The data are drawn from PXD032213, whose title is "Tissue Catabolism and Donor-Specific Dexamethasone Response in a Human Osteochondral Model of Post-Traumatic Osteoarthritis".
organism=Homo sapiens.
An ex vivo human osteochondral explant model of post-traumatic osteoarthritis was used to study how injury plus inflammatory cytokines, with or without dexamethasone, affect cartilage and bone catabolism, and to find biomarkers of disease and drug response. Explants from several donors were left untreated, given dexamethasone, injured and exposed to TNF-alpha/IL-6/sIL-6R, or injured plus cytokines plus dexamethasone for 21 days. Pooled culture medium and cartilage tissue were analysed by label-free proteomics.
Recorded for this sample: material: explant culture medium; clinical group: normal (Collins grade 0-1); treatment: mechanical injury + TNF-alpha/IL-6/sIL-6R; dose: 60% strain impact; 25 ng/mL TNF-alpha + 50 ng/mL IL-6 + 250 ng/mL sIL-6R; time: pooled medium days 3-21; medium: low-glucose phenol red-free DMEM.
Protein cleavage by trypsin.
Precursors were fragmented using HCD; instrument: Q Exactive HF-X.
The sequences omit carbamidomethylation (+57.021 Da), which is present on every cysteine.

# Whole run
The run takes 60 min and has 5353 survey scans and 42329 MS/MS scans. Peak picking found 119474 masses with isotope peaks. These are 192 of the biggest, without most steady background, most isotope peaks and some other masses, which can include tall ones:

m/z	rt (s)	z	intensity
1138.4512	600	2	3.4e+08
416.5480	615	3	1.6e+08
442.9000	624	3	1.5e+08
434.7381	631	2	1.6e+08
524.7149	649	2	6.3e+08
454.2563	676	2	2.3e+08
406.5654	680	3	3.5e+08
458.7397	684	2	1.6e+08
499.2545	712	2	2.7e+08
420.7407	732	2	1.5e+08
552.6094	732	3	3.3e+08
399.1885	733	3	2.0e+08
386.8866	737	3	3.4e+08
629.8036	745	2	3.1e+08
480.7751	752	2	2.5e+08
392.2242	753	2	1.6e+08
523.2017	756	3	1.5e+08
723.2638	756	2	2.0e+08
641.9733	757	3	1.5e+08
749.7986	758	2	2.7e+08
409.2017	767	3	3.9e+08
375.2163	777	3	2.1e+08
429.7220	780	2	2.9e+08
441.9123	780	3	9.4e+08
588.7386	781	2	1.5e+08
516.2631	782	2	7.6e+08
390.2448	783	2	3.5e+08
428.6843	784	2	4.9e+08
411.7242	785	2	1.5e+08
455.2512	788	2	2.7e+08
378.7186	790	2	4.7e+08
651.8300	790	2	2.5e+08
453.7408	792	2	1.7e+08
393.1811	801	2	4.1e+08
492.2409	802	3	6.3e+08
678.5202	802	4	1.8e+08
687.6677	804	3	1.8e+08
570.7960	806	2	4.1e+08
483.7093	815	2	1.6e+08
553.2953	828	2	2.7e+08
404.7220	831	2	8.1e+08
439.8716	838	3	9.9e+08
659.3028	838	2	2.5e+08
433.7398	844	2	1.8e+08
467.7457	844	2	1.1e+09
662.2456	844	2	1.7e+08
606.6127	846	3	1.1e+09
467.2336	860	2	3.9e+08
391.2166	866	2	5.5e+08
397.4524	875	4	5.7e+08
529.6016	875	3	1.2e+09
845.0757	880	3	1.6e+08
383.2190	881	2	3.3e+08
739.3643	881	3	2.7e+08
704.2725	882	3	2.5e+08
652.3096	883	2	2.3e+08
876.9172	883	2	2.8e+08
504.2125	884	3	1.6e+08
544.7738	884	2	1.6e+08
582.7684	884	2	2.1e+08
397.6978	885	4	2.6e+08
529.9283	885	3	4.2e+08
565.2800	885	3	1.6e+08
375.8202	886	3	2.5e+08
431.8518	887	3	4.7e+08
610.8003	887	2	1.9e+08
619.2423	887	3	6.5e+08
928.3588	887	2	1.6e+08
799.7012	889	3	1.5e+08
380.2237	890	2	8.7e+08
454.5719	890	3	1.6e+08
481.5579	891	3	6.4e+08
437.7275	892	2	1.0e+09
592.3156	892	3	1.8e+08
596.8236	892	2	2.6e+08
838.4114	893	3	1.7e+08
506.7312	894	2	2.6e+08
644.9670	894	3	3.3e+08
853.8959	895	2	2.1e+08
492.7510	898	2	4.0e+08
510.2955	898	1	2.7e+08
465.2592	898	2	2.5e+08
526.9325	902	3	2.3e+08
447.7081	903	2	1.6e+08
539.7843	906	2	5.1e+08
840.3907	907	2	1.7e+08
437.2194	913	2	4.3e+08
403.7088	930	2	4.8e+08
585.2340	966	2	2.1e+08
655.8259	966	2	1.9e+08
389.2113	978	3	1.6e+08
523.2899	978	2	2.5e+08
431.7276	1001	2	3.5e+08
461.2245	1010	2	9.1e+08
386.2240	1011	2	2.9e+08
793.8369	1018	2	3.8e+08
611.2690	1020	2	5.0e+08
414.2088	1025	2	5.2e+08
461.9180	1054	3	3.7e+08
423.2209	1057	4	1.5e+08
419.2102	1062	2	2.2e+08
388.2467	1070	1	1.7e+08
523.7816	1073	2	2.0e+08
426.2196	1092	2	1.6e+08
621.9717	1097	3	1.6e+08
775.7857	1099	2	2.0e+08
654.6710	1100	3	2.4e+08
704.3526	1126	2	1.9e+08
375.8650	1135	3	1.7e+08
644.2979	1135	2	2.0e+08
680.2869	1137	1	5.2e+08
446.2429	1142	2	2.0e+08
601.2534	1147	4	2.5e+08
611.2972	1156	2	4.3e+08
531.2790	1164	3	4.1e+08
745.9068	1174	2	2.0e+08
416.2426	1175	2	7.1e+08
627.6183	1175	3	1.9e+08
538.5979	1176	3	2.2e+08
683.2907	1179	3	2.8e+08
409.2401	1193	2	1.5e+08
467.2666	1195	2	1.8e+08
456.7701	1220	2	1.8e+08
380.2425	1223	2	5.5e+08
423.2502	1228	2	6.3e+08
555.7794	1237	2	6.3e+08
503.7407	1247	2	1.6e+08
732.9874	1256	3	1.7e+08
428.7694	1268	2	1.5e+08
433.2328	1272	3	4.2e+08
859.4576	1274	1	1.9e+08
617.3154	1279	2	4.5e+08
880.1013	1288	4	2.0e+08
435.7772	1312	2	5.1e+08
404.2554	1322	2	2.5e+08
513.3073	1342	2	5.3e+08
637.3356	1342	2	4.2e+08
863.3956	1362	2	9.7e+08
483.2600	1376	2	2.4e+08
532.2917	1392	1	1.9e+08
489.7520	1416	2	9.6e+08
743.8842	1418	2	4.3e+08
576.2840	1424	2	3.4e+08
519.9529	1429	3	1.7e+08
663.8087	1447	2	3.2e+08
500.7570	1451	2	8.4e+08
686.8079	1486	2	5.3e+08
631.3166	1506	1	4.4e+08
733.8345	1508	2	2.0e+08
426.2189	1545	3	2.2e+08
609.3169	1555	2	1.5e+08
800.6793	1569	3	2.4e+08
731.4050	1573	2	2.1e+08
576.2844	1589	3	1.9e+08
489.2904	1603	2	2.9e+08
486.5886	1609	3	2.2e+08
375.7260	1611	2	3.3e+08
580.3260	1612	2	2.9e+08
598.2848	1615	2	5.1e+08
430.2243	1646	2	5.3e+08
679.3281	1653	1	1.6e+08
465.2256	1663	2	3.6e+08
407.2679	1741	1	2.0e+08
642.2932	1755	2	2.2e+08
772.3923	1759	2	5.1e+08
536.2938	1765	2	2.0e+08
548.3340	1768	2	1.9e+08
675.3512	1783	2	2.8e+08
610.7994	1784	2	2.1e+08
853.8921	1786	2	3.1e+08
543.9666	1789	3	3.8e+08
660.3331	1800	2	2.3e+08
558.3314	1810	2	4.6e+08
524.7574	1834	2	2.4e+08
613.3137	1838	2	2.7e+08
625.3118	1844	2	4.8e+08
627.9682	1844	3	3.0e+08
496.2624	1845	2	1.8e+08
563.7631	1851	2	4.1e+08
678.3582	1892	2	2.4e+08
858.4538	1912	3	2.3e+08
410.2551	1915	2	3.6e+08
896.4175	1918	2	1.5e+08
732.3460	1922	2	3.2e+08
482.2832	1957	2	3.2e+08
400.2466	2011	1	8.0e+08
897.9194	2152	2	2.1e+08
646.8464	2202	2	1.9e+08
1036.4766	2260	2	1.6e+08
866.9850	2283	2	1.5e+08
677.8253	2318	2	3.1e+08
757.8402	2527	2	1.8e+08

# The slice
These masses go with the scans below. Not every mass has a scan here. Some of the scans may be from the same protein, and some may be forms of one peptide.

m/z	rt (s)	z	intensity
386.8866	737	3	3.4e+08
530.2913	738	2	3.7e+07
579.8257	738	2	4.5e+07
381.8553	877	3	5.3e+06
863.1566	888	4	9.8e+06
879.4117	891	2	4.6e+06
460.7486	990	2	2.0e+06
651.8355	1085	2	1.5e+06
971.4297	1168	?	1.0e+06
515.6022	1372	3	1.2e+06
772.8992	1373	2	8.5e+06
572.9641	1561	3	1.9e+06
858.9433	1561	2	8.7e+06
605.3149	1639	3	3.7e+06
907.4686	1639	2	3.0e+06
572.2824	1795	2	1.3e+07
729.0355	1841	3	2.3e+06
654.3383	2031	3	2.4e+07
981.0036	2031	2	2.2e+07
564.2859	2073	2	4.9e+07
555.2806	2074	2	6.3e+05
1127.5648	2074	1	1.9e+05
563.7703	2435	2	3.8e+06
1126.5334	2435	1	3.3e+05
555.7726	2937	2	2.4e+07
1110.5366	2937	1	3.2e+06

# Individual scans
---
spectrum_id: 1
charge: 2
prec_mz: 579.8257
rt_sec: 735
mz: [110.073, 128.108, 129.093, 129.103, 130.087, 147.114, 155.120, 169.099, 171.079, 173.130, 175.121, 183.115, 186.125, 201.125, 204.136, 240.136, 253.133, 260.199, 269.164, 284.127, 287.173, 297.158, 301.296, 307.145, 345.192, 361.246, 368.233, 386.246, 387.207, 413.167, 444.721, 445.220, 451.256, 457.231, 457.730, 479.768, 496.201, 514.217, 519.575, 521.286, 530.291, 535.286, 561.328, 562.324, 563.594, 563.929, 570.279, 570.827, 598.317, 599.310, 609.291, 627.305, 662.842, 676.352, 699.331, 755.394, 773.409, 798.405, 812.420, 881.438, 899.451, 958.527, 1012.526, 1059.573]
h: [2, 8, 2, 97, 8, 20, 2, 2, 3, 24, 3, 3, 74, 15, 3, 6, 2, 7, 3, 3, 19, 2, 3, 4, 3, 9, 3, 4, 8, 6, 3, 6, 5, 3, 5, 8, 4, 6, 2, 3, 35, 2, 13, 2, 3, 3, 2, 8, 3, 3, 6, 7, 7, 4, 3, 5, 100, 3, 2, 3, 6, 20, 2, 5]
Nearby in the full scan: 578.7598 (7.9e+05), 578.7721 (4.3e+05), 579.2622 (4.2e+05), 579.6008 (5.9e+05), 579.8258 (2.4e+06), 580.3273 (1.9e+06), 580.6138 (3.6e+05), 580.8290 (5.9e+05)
Putative peptide: VTGKPDAETLK, 0.99
Source protein: Interstitial collagenase (MMP1, P03956)
Peak assignments:
147.114  y1
260.199  y2
361.246  y3
561.328  y5
676.352  y6
773.409  y7
387.207  y7^2+
451.256  y8^2+
958.527  y9
479.768  y9^2+
1059.573  y10
530.291  y10^2+
201.125  b2
386.246  b4
598.317  b6
798.405  b8
899.451  b9
129.103  y1-H2O
130.087  y1-NH3
755.394  y7-H2O
521.286  y10-H2O^2+
183.115  b2-H2O
240.136  b3-H2O
368.233  b4-H2O
881.438  b9-H2O
173.130  a2
186.125  int(GK)
269.164  int(TGK-H2O)
284.127  int(PDA)
287.173  int(TGK)
413.167  int(PDAE)
514.217  int(PDAET)
627.305  int(PDAETL)

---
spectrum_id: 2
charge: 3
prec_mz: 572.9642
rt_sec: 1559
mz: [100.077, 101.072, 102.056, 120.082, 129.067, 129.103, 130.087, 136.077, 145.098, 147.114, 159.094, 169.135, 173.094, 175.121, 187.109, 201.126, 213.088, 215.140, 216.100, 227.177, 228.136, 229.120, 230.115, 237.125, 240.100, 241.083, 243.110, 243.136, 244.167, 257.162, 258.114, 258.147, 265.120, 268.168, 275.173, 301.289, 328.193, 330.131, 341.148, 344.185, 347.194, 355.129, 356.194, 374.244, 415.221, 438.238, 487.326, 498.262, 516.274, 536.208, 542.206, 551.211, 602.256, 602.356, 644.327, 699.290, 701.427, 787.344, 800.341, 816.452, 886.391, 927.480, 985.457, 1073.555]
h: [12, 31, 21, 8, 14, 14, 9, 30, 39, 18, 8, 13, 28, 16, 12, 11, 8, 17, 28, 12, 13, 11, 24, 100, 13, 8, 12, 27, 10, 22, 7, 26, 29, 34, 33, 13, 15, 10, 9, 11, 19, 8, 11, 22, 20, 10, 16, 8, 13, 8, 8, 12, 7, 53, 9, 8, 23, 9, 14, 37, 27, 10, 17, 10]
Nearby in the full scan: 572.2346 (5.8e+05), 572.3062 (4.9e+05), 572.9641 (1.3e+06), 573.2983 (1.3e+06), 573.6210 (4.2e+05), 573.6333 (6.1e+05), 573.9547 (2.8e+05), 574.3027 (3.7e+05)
Putative peptide: ATLETQEQDVDLVQK, 0.99
Source protein: Interstitial collagenase (MMP1, P03956)
Peak assignments:
147.114  y1
275.173  y2
374.244  y3
487.326  y4
244.167  y4^2+
602.356  y5
701.427  y6
816.452  y7
1073.555  y9
173.094  b2
415.221  b4
516.274  b5
644.327  b6
129.103  y1-H2O
130.087  y1-NH3
257.162  y2-H2O
258.147  y2-NH3
927.480  y8-NH3
268.168  b3-H2O
498.262  b5-H2O
145.098  a2
330.131  int(DVD)
344.185  int(TLE)
101.072  imm. Q
102.056  imm. E

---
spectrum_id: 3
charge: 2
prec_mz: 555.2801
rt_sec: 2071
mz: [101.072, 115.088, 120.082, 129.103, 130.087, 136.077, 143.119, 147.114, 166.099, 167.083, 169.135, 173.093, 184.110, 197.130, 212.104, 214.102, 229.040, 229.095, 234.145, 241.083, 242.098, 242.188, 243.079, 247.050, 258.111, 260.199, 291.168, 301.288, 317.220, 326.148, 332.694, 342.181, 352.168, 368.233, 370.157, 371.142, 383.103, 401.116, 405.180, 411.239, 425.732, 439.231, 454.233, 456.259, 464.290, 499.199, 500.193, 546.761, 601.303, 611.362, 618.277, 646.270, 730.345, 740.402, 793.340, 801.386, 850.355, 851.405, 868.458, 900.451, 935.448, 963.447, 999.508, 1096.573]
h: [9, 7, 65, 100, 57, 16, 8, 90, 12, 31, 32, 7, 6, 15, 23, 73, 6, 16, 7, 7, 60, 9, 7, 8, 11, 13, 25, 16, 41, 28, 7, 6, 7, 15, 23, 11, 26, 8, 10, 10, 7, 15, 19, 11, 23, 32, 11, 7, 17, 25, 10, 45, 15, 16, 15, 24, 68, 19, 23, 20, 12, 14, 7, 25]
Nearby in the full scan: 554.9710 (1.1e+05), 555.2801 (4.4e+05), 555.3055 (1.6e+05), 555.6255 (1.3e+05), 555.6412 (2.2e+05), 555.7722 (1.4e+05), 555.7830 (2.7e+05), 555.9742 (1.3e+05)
Putative peptide: unknown

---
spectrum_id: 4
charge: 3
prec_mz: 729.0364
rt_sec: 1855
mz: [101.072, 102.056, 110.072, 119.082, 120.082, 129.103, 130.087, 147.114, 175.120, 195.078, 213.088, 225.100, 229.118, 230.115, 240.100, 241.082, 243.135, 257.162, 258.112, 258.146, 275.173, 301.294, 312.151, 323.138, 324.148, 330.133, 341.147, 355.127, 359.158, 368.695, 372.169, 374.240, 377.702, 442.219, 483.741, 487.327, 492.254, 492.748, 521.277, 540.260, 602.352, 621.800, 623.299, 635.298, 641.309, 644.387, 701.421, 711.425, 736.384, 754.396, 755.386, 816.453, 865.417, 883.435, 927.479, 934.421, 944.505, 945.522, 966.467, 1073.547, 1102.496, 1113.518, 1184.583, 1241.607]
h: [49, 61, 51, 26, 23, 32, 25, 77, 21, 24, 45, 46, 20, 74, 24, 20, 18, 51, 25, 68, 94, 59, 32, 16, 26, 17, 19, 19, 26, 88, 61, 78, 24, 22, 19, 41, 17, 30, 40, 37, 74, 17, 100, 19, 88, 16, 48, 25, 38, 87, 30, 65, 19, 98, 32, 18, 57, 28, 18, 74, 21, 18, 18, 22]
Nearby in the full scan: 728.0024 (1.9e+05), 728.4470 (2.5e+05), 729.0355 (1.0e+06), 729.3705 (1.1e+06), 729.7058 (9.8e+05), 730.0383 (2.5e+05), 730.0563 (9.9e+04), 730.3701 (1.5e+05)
Relative to scan 2, the neutral mass is about 468.22 Da heavier. Shared peaks include that scan's y1, y2, y3, y4, y5, y6, y7 and y9. Moved by the same mass: scan 2's b2 to 641.309 (b6 here), b4 to 883.435 (b8 here).
Putative peptide: HSFPATLETQEQDVDLVQK, 0.99
Source protein: Interstitial collagenase (MMP1, P03956)
Peak assignments:
147.114  y1
275.173  y2
374.240  y3
487.327  y4
602.352  y5
701.421  y6
816.453  y7
944.505  y8
1073.547  y9
225.100  b2
372.169  b3
540.260  b5
641.309  b6
754.396  b7
377.702  b7^2+
883.435  b8
442.219  b8^2+
492.748  b9^2+
1241.607  b11
129.103  y1-H2O
130.087  y1-NH3
257.162  y2-H2O
258.146  y2-NH3
927.479  y8-NH3
1184.583  y10-NH3
623.299  b6-H2O
312.151  b6-H2O^2+
736.384  b7-H2O
368.695  b7-H2O^2+
865.417  b8-H2O
966.467  b9-H2O
483.741  b9-H2O^2+
229.118  int(DL)
230.115  int(TQ)
240.100  int(QE-H2O)
243.135  int(LE)
258.112  int(QE)
330.133  int(DVD)
341.147  int(ETQ-H2O)
359.158  int(ETQ)
101.072  imm. Q
102.056  imm. E
110.072  imm. H
120.082  imm. F

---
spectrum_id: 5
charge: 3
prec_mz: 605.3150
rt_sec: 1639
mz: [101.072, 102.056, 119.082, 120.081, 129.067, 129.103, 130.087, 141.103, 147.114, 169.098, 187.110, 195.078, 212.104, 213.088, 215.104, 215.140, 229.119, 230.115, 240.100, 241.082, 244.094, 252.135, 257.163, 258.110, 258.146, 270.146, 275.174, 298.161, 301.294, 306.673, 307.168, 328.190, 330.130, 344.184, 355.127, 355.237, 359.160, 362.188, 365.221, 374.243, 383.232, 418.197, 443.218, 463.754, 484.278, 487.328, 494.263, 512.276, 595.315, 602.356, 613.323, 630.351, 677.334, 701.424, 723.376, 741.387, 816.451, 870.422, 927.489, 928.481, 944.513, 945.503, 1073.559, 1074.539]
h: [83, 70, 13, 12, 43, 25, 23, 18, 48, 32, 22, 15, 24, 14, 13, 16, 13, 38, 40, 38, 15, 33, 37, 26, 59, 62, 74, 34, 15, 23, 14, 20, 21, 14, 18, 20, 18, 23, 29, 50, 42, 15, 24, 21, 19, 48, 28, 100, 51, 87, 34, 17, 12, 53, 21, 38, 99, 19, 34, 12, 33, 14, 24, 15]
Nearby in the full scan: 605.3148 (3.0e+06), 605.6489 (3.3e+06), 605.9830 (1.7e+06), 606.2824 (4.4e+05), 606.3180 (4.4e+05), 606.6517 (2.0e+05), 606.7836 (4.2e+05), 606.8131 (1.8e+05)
Against scan 2, this peptide measures about 97.05 Da heavier. Shared peaks include scan 2's y1, y2, y3, y4, y5, y6, y7 and y9. Moved by the same mass: scan 2's b2 to 270.146 (b3 here), b4 to 512.276 (b5 here), b5 to 613.323 (b6 here), b6 to 741.387 (b7 here).
Putative peptide: PATLETQEQDVDLVQK, 0.99
Source protein: Interstitial collagenase (MMP1, P03956)
Peak assignments:
147.114  y1
275.174  y2
374.243  y3
487.328  y4
602.356  y5
701.424  y6
816.451  y7
944.513  y8
1073.559  y9
169.098  b2
270.146  b3
383.232  b4
512.276  b5
613.323  b6
741.387  b7
870.422  b8
129.103  y1-H2O
130.087  y1-NH3
257.163  y2-H2O
258.146  y2-NH3
927.489  y8-NH3
463.754  y8-H2O^2+
252.135  b3-H2O
365.221  b4-H2O
494.263  b5-H2O
595.315  b6-H2O
723.376  b7-H2O
141.103  a2
355.237  a4
484.278  a5
187.110  int(DV-CO)
212.104  int(TQ-H2O)
215.104  int(DV)
215.140  int(TL)
229.119  int(DL)
230.115  int(TQ)
240.100  int(QE-H2O)
244.094  int(QD)
258.110  int(QE)
328.190  int(VDL)
330.130  int(DVD)
344.184  int(TLE)
359.160  int(ETQ)
443.218  int(DVDL)
101.072  imm. Q
102.056  imm. E

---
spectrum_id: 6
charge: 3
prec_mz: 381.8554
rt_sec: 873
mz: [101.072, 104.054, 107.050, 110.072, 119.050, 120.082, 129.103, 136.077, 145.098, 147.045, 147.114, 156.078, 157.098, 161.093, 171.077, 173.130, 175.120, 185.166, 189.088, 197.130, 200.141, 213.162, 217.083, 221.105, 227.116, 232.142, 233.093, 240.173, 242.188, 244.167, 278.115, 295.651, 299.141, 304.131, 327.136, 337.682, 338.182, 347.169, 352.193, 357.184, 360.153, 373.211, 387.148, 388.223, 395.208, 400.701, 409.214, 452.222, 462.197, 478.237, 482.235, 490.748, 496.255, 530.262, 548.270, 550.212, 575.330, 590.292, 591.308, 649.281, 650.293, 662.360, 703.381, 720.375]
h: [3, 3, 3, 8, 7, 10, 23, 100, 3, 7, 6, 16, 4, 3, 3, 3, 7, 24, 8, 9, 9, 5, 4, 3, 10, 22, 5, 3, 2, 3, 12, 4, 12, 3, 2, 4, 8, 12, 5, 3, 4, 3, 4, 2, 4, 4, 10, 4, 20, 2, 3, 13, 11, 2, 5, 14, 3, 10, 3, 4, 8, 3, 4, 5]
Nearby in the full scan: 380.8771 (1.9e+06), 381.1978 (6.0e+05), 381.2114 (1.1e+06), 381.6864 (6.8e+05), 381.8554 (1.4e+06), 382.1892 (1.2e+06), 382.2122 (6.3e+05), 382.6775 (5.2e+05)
Putative peptide: YYNLKN[Deamidated]DGR, 0.99
Source protein: Interstitial collagenase (MMP1, P03956)
Peak assignments:
175.120  y1
232.142  y2
347.169  y3
462.197  y4
590.292  y5
295.651  y5^2+
703.381  y6
352.193  y6^2+
409.214  y7^2+
490.748  y8^2+
327.136  b2
400.701  y7-NH3^2+
482.235  y8-NH3^2+
299.141  a2
242.188  int(LK)
278.115  int(YN)
136.077  imm. Y

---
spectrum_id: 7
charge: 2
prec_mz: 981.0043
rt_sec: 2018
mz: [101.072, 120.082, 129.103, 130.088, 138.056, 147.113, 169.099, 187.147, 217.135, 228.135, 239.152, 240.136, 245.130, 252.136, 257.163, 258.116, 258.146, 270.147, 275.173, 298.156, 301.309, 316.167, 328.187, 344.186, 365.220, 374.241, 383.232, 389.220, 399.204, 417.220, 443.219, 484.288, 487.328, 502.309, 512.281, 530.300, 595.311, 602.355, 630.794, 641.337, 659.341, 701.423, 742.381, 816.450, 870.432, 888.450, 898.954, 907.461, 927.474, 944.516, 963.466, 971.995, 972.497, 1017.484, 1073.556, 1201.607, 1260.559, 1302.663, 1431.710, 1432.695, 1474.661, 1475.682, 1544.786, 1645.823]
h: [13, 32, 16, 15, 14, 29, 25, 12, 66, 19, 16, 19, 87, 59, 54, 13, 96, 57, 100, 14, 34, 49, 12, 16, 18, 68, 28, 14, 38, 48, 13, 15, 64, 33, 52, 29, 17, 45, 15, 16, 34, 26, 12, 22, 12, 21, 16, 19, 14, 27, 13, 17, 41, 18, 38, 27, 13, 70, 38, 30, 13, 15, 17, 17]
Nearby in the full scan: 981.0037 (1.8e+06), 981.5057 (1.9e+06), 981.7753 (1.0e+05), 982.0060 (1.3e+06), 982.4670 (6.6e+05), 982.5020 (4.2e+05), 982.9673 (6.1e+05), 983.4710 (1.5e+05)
Compared with scan 5, this peptide measures about 147.07 Da heavier. The peaks in common include that scan's y2, y3, y4, y5, y6, y7, y8 and y9. Shifted by that mass: that scan's b2 to 316.167 (b3 here), b3 to 417.220 (b4 here), b4 to 530.300 (b5 here), b5 to 659.341 (b6 here), b7 to 888.450 (b8 here).
Putative peptide: FPATLETQEQDVDLVQK, 0.99
Source protein: Interstitial collagenase (MMP1, P03956)
Peak assignments:
147.113  y1
275.173  y2
374.241  y3
487.328  y4
602.355  y5
701.423  y6
816.450  y7
944.516  y8
1073.556  y9
1201.607  y10
1302.663  y11
1431.710  y12
1544.786  y13
1645.823  y14
907.461  y16^2+
245.130  b2
316.167  b3
417.220  b4
530.300  b5
659.341  b6
888.450  b8
1017.484  b9
1260.559  b11
1474.661  b13
129.103  y1-H2O
130.088  y1-NH3
257.163  y2-H2O
258.146  y2-NH3
927.474  y8-NH3
898.954  y16-NH3^2+
298.156  b3-H2O
399.204  b4-H2O
512.281  b5-H2O
641.337  b6-H2O
742.381  b7-H2O
870.432  b8-H2O
217.135  a2
389.220  a4
971.995  precursor-H2O^2+
972.497  precursor-NH3^2+
169.099  int(PA)
228.135  int(VQ)
252.136  int(PAT-H2O)
270.147  int(PAT)
328.187  int(VDL)
344.186  int(TLE)
383.232  int(PATL)
443.219  int(DVDL)
101.072  imm. Q
120.082  imm. F

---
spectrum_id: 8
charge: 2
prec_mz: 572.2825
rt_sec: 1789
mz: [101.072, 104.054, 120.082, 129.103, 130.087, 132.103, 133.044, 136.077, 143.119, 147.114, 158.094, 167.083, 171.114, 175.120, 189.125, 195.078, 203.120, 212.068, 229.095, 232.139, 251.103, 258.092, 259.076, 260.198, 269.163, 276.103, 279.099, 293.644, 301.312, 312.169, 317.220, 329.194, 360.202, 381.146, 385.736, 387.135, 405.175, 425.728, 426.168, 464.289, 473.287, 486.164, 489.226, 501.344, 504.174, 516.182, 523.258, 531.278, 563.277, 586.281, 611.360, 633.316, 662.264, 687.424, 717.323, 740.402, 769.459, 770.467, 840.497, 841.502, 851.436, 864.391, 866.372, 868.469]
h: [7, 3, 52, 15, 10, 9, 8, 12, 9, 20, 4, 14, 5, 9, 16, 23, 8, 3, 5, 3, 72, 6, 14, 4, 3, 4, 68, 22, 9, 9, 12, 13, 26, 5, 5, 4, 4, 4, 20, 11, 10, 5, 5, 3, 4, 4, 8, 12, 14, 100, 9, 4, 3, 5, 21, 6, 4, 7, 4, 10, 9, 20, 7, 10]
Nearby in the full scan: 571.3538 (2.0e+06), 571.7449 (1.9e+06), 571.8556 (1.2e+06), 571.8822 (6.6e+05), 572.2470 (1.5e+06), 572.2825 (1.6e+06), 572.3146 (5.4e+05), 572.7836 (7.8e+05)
Putative peptide: QM[Oxidation]QEFFGLK, 0.99
Source protein: Interstitial collagenase (MMP1, P03956)
Peak assignments:
147.114  y1
260.198  y2
317.220  y3
464.289  y4
611.360  y5
740.402  y6
868.469  y7
276.103  b2
129.103  y1-H2O
130.087  y1-NH3
851.436  y7-NH3
425.728  y7-H2O^2+
258.092  b2-H2O
259.076  b2-NH3
387.135  b3-NH3
516.182  b4-NH3
662.264  b5-H2O
101.072  a1
563.277  precursor-H2O^2+
104.054  imm. M
120.082  imm. F
Probable co-eluting peptide: DYFMPCPGR [z=2] - y1 175.120, b2 279.099, y3 329.194, b3 426.168, y4 489.226, y5 586.281, y6 717.323, y7 864.391

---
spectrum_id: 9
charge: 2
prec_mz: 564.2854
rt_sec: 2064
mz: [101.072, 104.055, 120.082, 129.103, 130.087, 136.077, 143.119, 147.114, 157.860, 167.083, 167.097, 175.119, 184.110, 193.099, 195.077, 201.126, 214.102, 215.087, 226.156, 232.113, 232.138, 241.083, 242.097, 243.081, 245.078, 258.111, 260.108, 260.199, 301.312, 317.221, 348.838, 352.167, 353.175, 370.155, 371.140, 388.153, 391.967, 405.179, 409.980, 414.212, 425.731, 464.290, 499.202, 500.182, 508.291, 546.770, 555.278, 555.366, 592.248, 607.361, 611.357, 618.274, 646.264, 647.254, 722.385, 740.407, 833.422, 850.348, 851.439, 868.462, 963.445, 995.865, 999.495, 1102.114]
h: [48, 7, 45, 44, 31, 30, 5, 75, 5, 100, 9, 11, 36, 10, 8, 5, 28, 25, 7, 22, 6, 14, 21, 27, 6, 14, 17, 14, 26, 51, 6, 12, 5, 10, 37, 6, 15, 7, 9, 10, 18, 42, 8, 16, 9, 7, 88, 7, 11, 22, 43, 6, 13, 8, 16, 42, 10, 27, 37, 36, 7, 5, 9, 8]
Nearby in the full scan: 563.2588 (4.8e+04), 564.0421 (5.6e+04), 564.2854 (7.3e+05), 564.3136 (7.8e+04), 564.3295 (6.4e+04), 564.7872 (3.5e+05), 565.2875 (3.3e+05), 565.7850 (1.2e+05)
Compared with scan 8, this peptide measures about 15.99 Da lighter. Shared peaks include that scan's y1, y2, y3, y4, y5, y6 and y7. Moved by the same mass: that scan's b2 to 260.108.
Putative peptide: QMQEFFGLK, 0.99
Source protein: Interstitial collagenase (MMP1, P03956)
Peak assignments:
147.114  y1
260.199  y2
317.221  y3
464.290  y4
611.357  y5
740.407  y6
868.462  y7
999.495  y8
260.108  b2
129.103  y1-H2O
130.087  y1-NH3
851.439  y7-NH3
425.731  y7-H2O^2+
242.097  b2-H2O
243.081  b2-NH3
370.155  b3-H2O
371.140  b3-NH3
499.202  b4-H2O
500.182  b4-NH3
646.264  b5-H2O
647.254  b5-NH3
963.445  b8-H2O
101.072  a1
232.113  a2
555.278  precursor-H2O^2+
258.111  int(QE)
352.167  int(FFG)
405.179  int(QEF)
104.055  imm. M
120.082  imm. F

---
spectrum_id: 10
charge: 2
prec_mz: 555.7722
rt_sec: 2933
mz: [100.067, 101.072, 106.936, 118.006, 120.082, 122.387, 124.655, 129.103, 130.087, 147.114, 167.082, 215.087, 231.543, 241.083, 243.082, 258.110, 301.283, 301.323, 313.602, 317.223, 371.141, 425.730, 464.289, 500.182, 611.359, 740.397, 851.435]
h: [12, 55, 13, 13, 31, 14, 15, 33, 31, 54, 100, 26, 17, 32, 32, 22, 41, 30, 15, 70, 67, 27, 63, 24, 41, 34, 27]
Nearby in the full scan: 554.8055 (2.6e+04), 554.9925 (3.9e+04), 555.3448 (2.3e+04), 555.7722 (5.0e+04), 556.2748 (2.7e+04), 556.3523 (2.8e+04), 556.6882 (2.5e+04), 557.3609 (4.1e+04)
Relative to scan 9, the neutral mass is about 17.03 Da lighter. Recurring here: that scan's y1, y3, y4, y5 and y6. Shifted by that mass: scan 9's b2 to 243.082.
Putative peptide: [Gln->pyro-Glu]-QMQEFFGLK, 0.99
Source protein: Interstitial collagenase (MMP1, P03956)
Peak assignments:
147.114  y1
317.223  y3
464.289  y4
611.359  y5
740.397  y6
243.082  b2
371.141  b3
500.182  b4
129.103  y1-H2O
130.087  y1-NH3
851.435  y7-NH3
425.730  y7-H2O^2+
215.087  a2
258.110  int(QE)
101.072  imm. Q
120.082  imm. F

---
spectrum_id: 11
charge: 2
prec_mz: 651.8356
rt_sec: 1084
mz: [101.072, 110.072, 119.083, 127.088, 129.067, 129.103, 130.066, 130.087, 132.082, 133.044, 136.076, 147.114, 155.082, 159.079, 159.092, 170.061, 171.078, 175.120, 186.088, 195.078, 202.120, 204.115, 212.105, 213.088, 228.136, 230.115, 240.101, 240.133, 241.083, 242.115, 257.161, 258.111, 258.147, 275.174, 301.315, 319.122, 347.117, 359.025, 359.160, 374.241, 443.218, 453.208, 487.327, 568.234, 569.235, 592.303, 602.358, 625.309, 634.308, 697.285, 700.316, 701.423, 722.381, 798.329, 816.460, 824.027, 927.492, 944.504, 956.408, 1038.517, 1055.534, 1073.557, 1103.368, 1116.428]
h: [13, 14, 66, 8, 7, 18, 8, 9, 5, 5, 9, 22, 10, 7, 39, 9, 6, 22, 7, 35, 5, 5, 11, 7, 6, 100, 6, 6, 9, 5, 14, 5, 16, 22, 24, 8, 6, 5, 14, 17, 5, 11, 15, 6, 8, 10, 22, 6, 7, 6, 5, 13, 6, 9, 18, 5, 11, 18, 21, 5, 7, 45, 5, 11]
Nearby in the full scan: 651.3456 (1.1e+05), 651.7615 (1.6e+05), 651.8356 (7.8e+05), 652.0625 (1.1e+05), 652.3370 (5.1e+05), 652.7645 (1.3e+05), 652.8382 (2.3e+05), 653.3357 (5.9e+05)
Against scan 2, this peptide measures about 414.21 Da lighter. Recurring here: that scan's y1, y2, y3, y4, y5, y6, y7 and y9. Moved by the same mass: scan 2's b6 to 230.115 (b2 here).
Putative peptide: TQEQDVDLVQK, 0.99
Source protein: Interstitial collagenase (MMP1, P03956)
Peak assignments:
147.114  y1
275.174  y2
374.241  y3
487.327  y4
602.358  y5
701.423  y6
816.460  y7
944.504  y8
1073.557  y9
230.115  b2
359.160  b3
129.103  y1-H2O
130.087  y1-NH3
257.161  y2-H2O
258.147  y2-NH3
927.492  y8-NH3
1055.534  y9-H2O
592.303  y10-H2O^2+
212.105  b2-H2O
213.088  b2-NH3
798.329  b7-H2O
202.120  a2
228.136  int(VQ)
240.101  int(QE-H2O)
258.111  int(QE)
443.218  int(DVDL)
101.072  imm. Q

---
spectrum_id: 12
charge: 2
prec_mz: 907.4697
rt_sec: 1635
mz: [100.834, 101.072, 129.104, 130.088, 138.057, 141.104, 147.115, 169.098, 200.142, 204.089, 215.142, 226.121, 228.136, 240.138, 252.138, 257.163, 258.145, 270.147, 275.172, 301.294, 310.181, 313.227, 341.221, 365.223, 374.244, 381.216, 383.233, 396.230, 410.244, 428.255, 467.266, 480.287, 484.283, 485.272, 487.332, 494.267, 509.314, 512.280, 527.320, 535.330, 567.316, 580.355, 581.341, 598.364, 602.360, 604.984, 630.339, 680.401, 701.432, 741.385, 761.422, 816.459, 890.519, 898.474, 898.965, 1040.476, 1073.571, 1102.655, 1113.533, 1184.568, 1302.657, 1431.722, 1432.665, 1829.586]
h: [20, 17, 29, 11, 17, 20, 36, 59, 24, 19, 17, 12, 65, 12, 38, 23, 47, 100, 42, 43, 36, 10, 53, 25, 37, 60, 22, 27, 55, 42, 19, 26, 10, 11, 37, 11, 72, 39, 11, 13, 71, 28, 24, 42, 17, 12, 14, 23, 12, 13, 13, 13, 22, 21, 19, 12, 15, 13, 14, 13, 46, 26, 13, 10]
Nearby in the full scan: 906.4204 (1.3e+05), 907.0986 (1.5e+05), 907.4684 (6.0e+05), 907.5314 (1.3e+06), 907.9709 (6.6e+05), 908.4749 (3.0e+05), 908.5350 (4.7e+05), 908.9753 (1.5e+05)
The same neutral mass as scan 5, in a different charge state and at about the same time. The peaks in common include scan 5's y1, y2, y3, y4, y5, y6, y7 and y9.
Putative peptide: PATLETQEQDVDLVQK, 0.99
Source protein: Interstitial collagenase (MMP1, P03956)
Peak assignments:
147.115  y1
275.172  y2
374.244  y3
487.332  y4
602.360  y5
701.432  y6
816.459  y7
1073.571  y9
1302.657  y11
1431.722  y12
169.098  b2
270.147  b3
383.233  b4
512.280  b5
741.385  b7
1113.533  b10
129.104  y1-H2O
130.088  y1-NH3
257.163  y2-H2O
258.145  y2-NH3
1184.568  y10-NH3
252.138  b3-H2O
365.223  b4-H2O
494.267  b5-H2O
141.104  a2
484.283  a5
898.474  precursor-H2O^2+
898.965  precursor-NH3^2+
341.221  int(LVQ)
101.072  imm. Q

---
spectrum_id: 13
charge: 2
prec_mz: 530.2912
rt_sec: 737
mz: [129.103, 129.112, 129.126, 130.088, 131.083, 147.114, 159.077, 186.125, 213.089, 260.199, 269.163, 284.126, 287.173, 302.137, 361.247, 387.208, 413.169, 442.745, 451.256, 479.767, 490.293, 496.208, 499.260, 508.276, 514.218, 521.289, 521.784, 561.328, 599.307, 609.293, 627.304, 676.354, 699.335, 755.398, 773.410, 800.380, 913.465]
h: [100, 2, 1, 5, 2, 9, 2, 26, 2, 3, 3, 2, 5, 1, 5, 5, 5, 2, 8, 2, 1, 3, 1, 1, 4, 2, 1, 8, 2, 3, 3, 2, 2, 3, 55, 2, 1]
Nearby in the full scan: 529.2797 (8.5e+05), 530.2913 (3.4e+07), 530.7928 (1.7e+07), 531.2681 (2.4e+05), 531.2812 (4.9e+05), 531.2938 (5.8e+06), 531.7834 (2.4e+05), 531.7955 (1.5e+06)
Against scan 1, the neutral mass is about 99.07 Da lighter. The two peak together, so the shorter may have broken off the longer in the ion source. The peaks in common include that scan's y2, y3, y5, y6, y7, y7^2+, y8^2+ and y9^2+. Moved by the same mass: that scan's b4 to 287.173 (b3 here), b8 to 699.335 (b7 here), b9 to 800.380 (b8 here).
Putative peptide: TGKPDAETLK, 0.99
Source protein: Interstitial collagenase (MMP1, P03956)
Peak assignments:
147.114  y1
260.199  y2
361.247  y3
490.293  y4
561.328  y5
676.354  y6
773.410  y7
387.208  y7^2+
451.256  y8^2+
479.767  y9^2+
159.077  b2
287.173  b3
699.335  b7
800.380  b8
913.465  b9
129.103  y1-H2O
130.088  y1-NH3
755.398  y7-H2O
442.745  y8-NH3^2+
269.163  b3-H2O
131.083  a2
521.289  precursor-H2O^2+
186.125  int(GK)
213.089  int(PD)
284.126  int(PDA)
302.137  int(AET)
413.169  int(PDAE)
514.218  int(PDAET)
627.304  int(PDAETL)

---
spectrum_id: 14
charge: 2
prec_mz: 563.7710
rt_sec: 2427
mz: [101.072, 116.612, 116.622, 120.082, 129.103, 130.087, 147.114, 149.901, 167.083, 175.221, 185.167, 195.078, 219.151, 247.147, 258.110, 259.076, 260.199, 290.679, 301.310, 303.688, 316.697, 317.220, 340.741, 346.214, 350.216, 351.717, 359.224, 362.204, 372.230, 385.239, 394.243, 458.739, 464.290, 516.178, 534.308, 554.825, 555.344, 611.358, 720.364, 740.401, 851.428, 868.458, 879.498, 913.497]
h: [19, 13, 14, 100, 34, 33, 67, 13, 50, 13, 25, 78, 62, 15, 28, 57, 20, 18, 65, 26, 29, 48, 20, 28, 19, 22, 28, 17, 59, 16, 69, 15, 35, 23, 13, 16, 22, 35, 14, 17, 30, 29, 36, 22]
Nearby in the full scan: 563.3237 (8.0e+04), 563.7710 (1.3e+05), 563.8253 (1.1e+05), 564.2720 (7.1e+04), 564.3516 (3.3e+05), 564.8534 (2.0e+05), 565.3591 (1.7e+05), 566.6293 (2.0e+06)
Relative to scan 10, the neutral mass is about 16.00 Da heavier. Shared peaks include that scan's y1, y3, y4, y5 and y6. Shifted by that mass: scan 10's b2 to 259.076, b4 to 516.178.
Putative peptide: [Gln->pyro-Glu]-QM[Oxidation]QEFFGLK, 0.99
Source protein: Interstitial collagenase (MMP1, P03956)
Peak assignments:
147.114  y1
260.199  y2
317.220  y3
464.290  y4
611.358  y5
740.401  y6
868.458  y7
259.076  b2
516.178  b4
129.103  y1-H2O
130.087  y1-NH3
851.428  y7-NH3
195.078  b2-CH4SO
101.072  imm. Q
120.082  imm. F

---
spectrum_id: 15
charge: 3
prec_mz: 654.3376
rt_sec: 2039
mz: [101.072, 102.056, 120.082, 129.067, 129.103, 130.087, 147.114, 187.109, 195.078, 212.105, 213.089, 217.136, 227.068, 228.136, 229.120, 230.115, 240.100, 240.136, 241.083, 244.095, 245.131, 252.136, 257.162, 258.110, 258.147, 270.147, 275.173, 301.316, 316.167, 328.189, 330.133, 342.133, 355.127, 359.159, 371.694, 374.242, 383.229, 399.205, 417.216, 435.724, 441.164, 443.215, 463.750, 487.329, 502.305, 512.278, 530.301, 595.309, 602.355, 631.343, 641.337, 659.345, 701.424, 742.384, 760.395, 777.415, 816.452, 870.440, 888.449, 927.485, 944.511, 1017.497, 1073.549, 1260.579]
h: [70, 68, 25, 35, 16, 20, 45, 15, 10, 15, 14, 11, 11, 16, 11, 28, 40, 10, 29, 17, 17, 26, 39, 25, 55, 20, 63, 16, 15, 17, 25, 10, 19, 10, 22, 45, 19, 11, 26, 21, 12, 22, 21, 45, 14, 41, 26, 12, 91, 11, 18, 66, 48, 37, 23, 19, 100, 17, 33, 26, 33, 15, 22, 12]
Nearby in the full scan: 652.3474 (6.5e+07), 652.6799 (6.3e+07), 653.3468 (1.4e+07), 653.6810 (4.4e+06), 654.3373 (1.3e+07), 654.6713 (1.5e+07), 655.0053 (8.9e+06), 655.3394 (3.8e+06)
Same neutral mass as scan 7, in a different charge state and at about the same time. Shared peaks include that scan's y2, y3, y4, y5, y6, y7, y8 and y9.
Putative peptide: FPATLETQEQDVDLVQK, 0.85 / PFATLETQEQDVDLVQK, 0.15
Source protein: Interstitial collagenase (MMP1, P03956)
Peak assignments, assuming the first:
147.114  y1
275.173  y2
374.242  y3
487.329  y4
602.355  y5
701.424  y6
816.452  y7
944.511  y8
1073.549  y9
245.131  b2
316.167  b3
417.216  b4
530.301  b5
659.345  b6
760.395  b7
888.449  b8
1017.497  b9
1260.579  b11
129.103  y1-H2O
130.087  y1-NH3
257.162  y2-H2O
258.147  y2-NH3
927.485  y8-NH3
463.750  y8-H2O^2+
399.205  b4-H2O
641.337  b6-H2O
742.384  b7-H2O
870.440  b8-H2O
217.136  a2
502.305  a5
212.105  int(TQ-H2O)
228.136  int(VQ)
229.120  int(DL)
230.115  int(TQ)
240.100  int(QE-H2O)
244.095  int(QD)
252.136  int(PAT-H2O)
258.110  int(QE)
270.147  int(PAT)
328.189  int(VDL)
330.133  int(DVD)
359.159  int(ETQ)
383.229  int(PATL)
443.215  int(DVDL)
512.278  int(PATLE)
101.072  imm. Q
102.056  imm. E
120.082  imm. F

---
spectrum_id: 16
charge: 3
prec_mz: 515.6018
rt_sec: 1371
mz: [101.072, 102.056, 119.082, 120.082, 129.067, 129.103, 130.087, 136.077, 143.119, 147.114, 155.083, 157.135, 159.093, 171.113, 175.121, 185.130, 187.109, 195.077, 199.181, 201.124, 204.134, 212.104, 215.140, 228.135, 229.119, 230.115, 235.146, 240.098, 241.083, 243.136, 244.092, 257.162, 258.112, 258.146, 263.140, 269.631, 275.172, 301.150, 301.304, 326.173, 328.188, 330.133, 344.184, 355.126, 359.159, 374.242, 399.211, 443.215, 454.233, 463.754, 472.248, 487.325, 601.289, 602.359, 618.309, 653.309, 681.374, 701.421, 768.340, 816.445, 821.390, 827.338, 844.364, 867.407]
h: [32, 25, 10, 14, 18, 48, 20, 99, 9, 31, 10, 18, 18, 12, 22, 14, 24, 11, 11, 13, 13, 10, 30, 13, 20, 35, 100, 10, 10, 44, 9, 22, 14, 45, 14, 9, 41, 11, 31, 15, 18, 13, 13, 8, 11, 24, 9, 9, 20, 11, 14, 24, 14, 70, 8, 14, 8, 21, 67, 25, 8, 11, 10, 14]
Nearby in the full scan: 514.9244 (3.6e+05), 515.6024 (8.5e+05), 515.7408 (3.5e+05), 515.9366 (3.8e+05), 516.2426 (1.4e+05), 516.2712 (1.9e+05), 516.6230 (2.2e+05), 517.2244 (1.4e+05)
Against scan 2, this peptide measures about 172.09 Da lighter. Shared peaks include scan 2's y1, y2, y3, y4, y5, y6 and y7. Shifted by that mass: that scan's b4 to 243.136 (b2 here), b5 to 344.184 (b3 here), b6 to 472.248 (b4 here).
Putative peptide: LETQEQDVDLVQK, 0.99
Source protein: Interstitial collagenase (MMP1, P03956)
Peak assignments:
147.114  y1
275.172  y2
374.242  y3
487.325  y4
602.359  y5
701.421  y6
816.445  y7
243.136  b2
344.184  b3
472.248  b4
601.289  b5
844.364  b7
129.103  y1-H2O
130.087  y1-NH3
257.162  y2-H2O
258.146  y2-NH3
463.754  y8-H2O^2+
326.173  b3-H2O
454.233  b4-H2O
827.338  b7-NH3
215.140  a2
328.188  int(VDL)
330.133  int(DVD)
359.159  int(ETQ)
443.215  int(DVDL)
101.072  imm. Q
102.056  imm. E

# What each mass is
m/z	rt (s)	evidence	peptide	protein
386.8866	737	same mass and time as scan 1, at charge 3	VTGKPDAETLK	MMP1
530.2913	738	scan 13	TGKPDAETLK	MMP1
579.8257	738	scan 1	VTGKPDAETLK	MMP1
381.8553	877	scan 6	YYNLKN[Deamidated]DGR	MMP1
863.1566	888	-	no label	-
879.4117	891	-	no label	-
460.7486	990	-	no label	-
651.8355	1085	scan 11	TQEQDVDLVQK	MMP1
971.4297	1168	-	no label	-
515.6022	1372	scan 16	LETQEQDVDLVQK	MMP1
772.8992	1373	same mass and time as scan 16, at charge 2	LETQEQDVDLVQK	MMP1
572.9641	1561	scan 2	ATLETQEQDVDLVQK	MMP1
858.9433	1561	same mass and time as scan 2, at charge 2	ATLETQEQDVDLVQK	MMP1
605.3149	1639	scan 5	PATLETQEQDVDLVQK	MMP1
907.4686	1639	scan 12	PATLETQEQDVDLVQK	MMP1
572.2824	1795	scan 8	QM[Oxidation]QEFFGLK	MMP1
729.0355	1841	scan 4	HSFPATLETQEQDVDLVQK	MMP1
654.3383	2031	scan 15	FPATLETQEQDVDLVQK	MMP1
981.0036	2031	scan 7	FPATLETQEQDVDLVQK	MMP1
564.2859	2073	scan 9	QMQEFFGLK	MMP1
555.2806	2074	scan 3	no label	-
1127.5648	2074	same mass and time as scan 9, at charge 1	QMQEFFGLK	MMP1
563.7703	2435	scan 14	[Gln->pyro-Glu]-QM[Oxidation]QEFFGLK	MMP1
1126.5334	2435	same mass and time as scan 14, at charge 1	[Gln->pyro-Glu]-QM[Oxidation]QEFFGLK	MMP1
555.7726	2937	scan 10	[Gln->pyro-Glu]-QMQEFFGLK	MMP1
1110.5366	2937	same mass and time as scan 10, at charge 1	[Gln->pyro-Glu]-QMQEFFGLK	MMP1

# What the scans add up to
- Scans 1, 2, 4, 5, 6, 7, 8, 9, 10, 11, 12, 13, 14, 15 and 16: 10 peptides of Interstitial collagenase (MMP1, P03956). These scans cover residues 18-36, 41-49 and 66-85 of its 469 residues.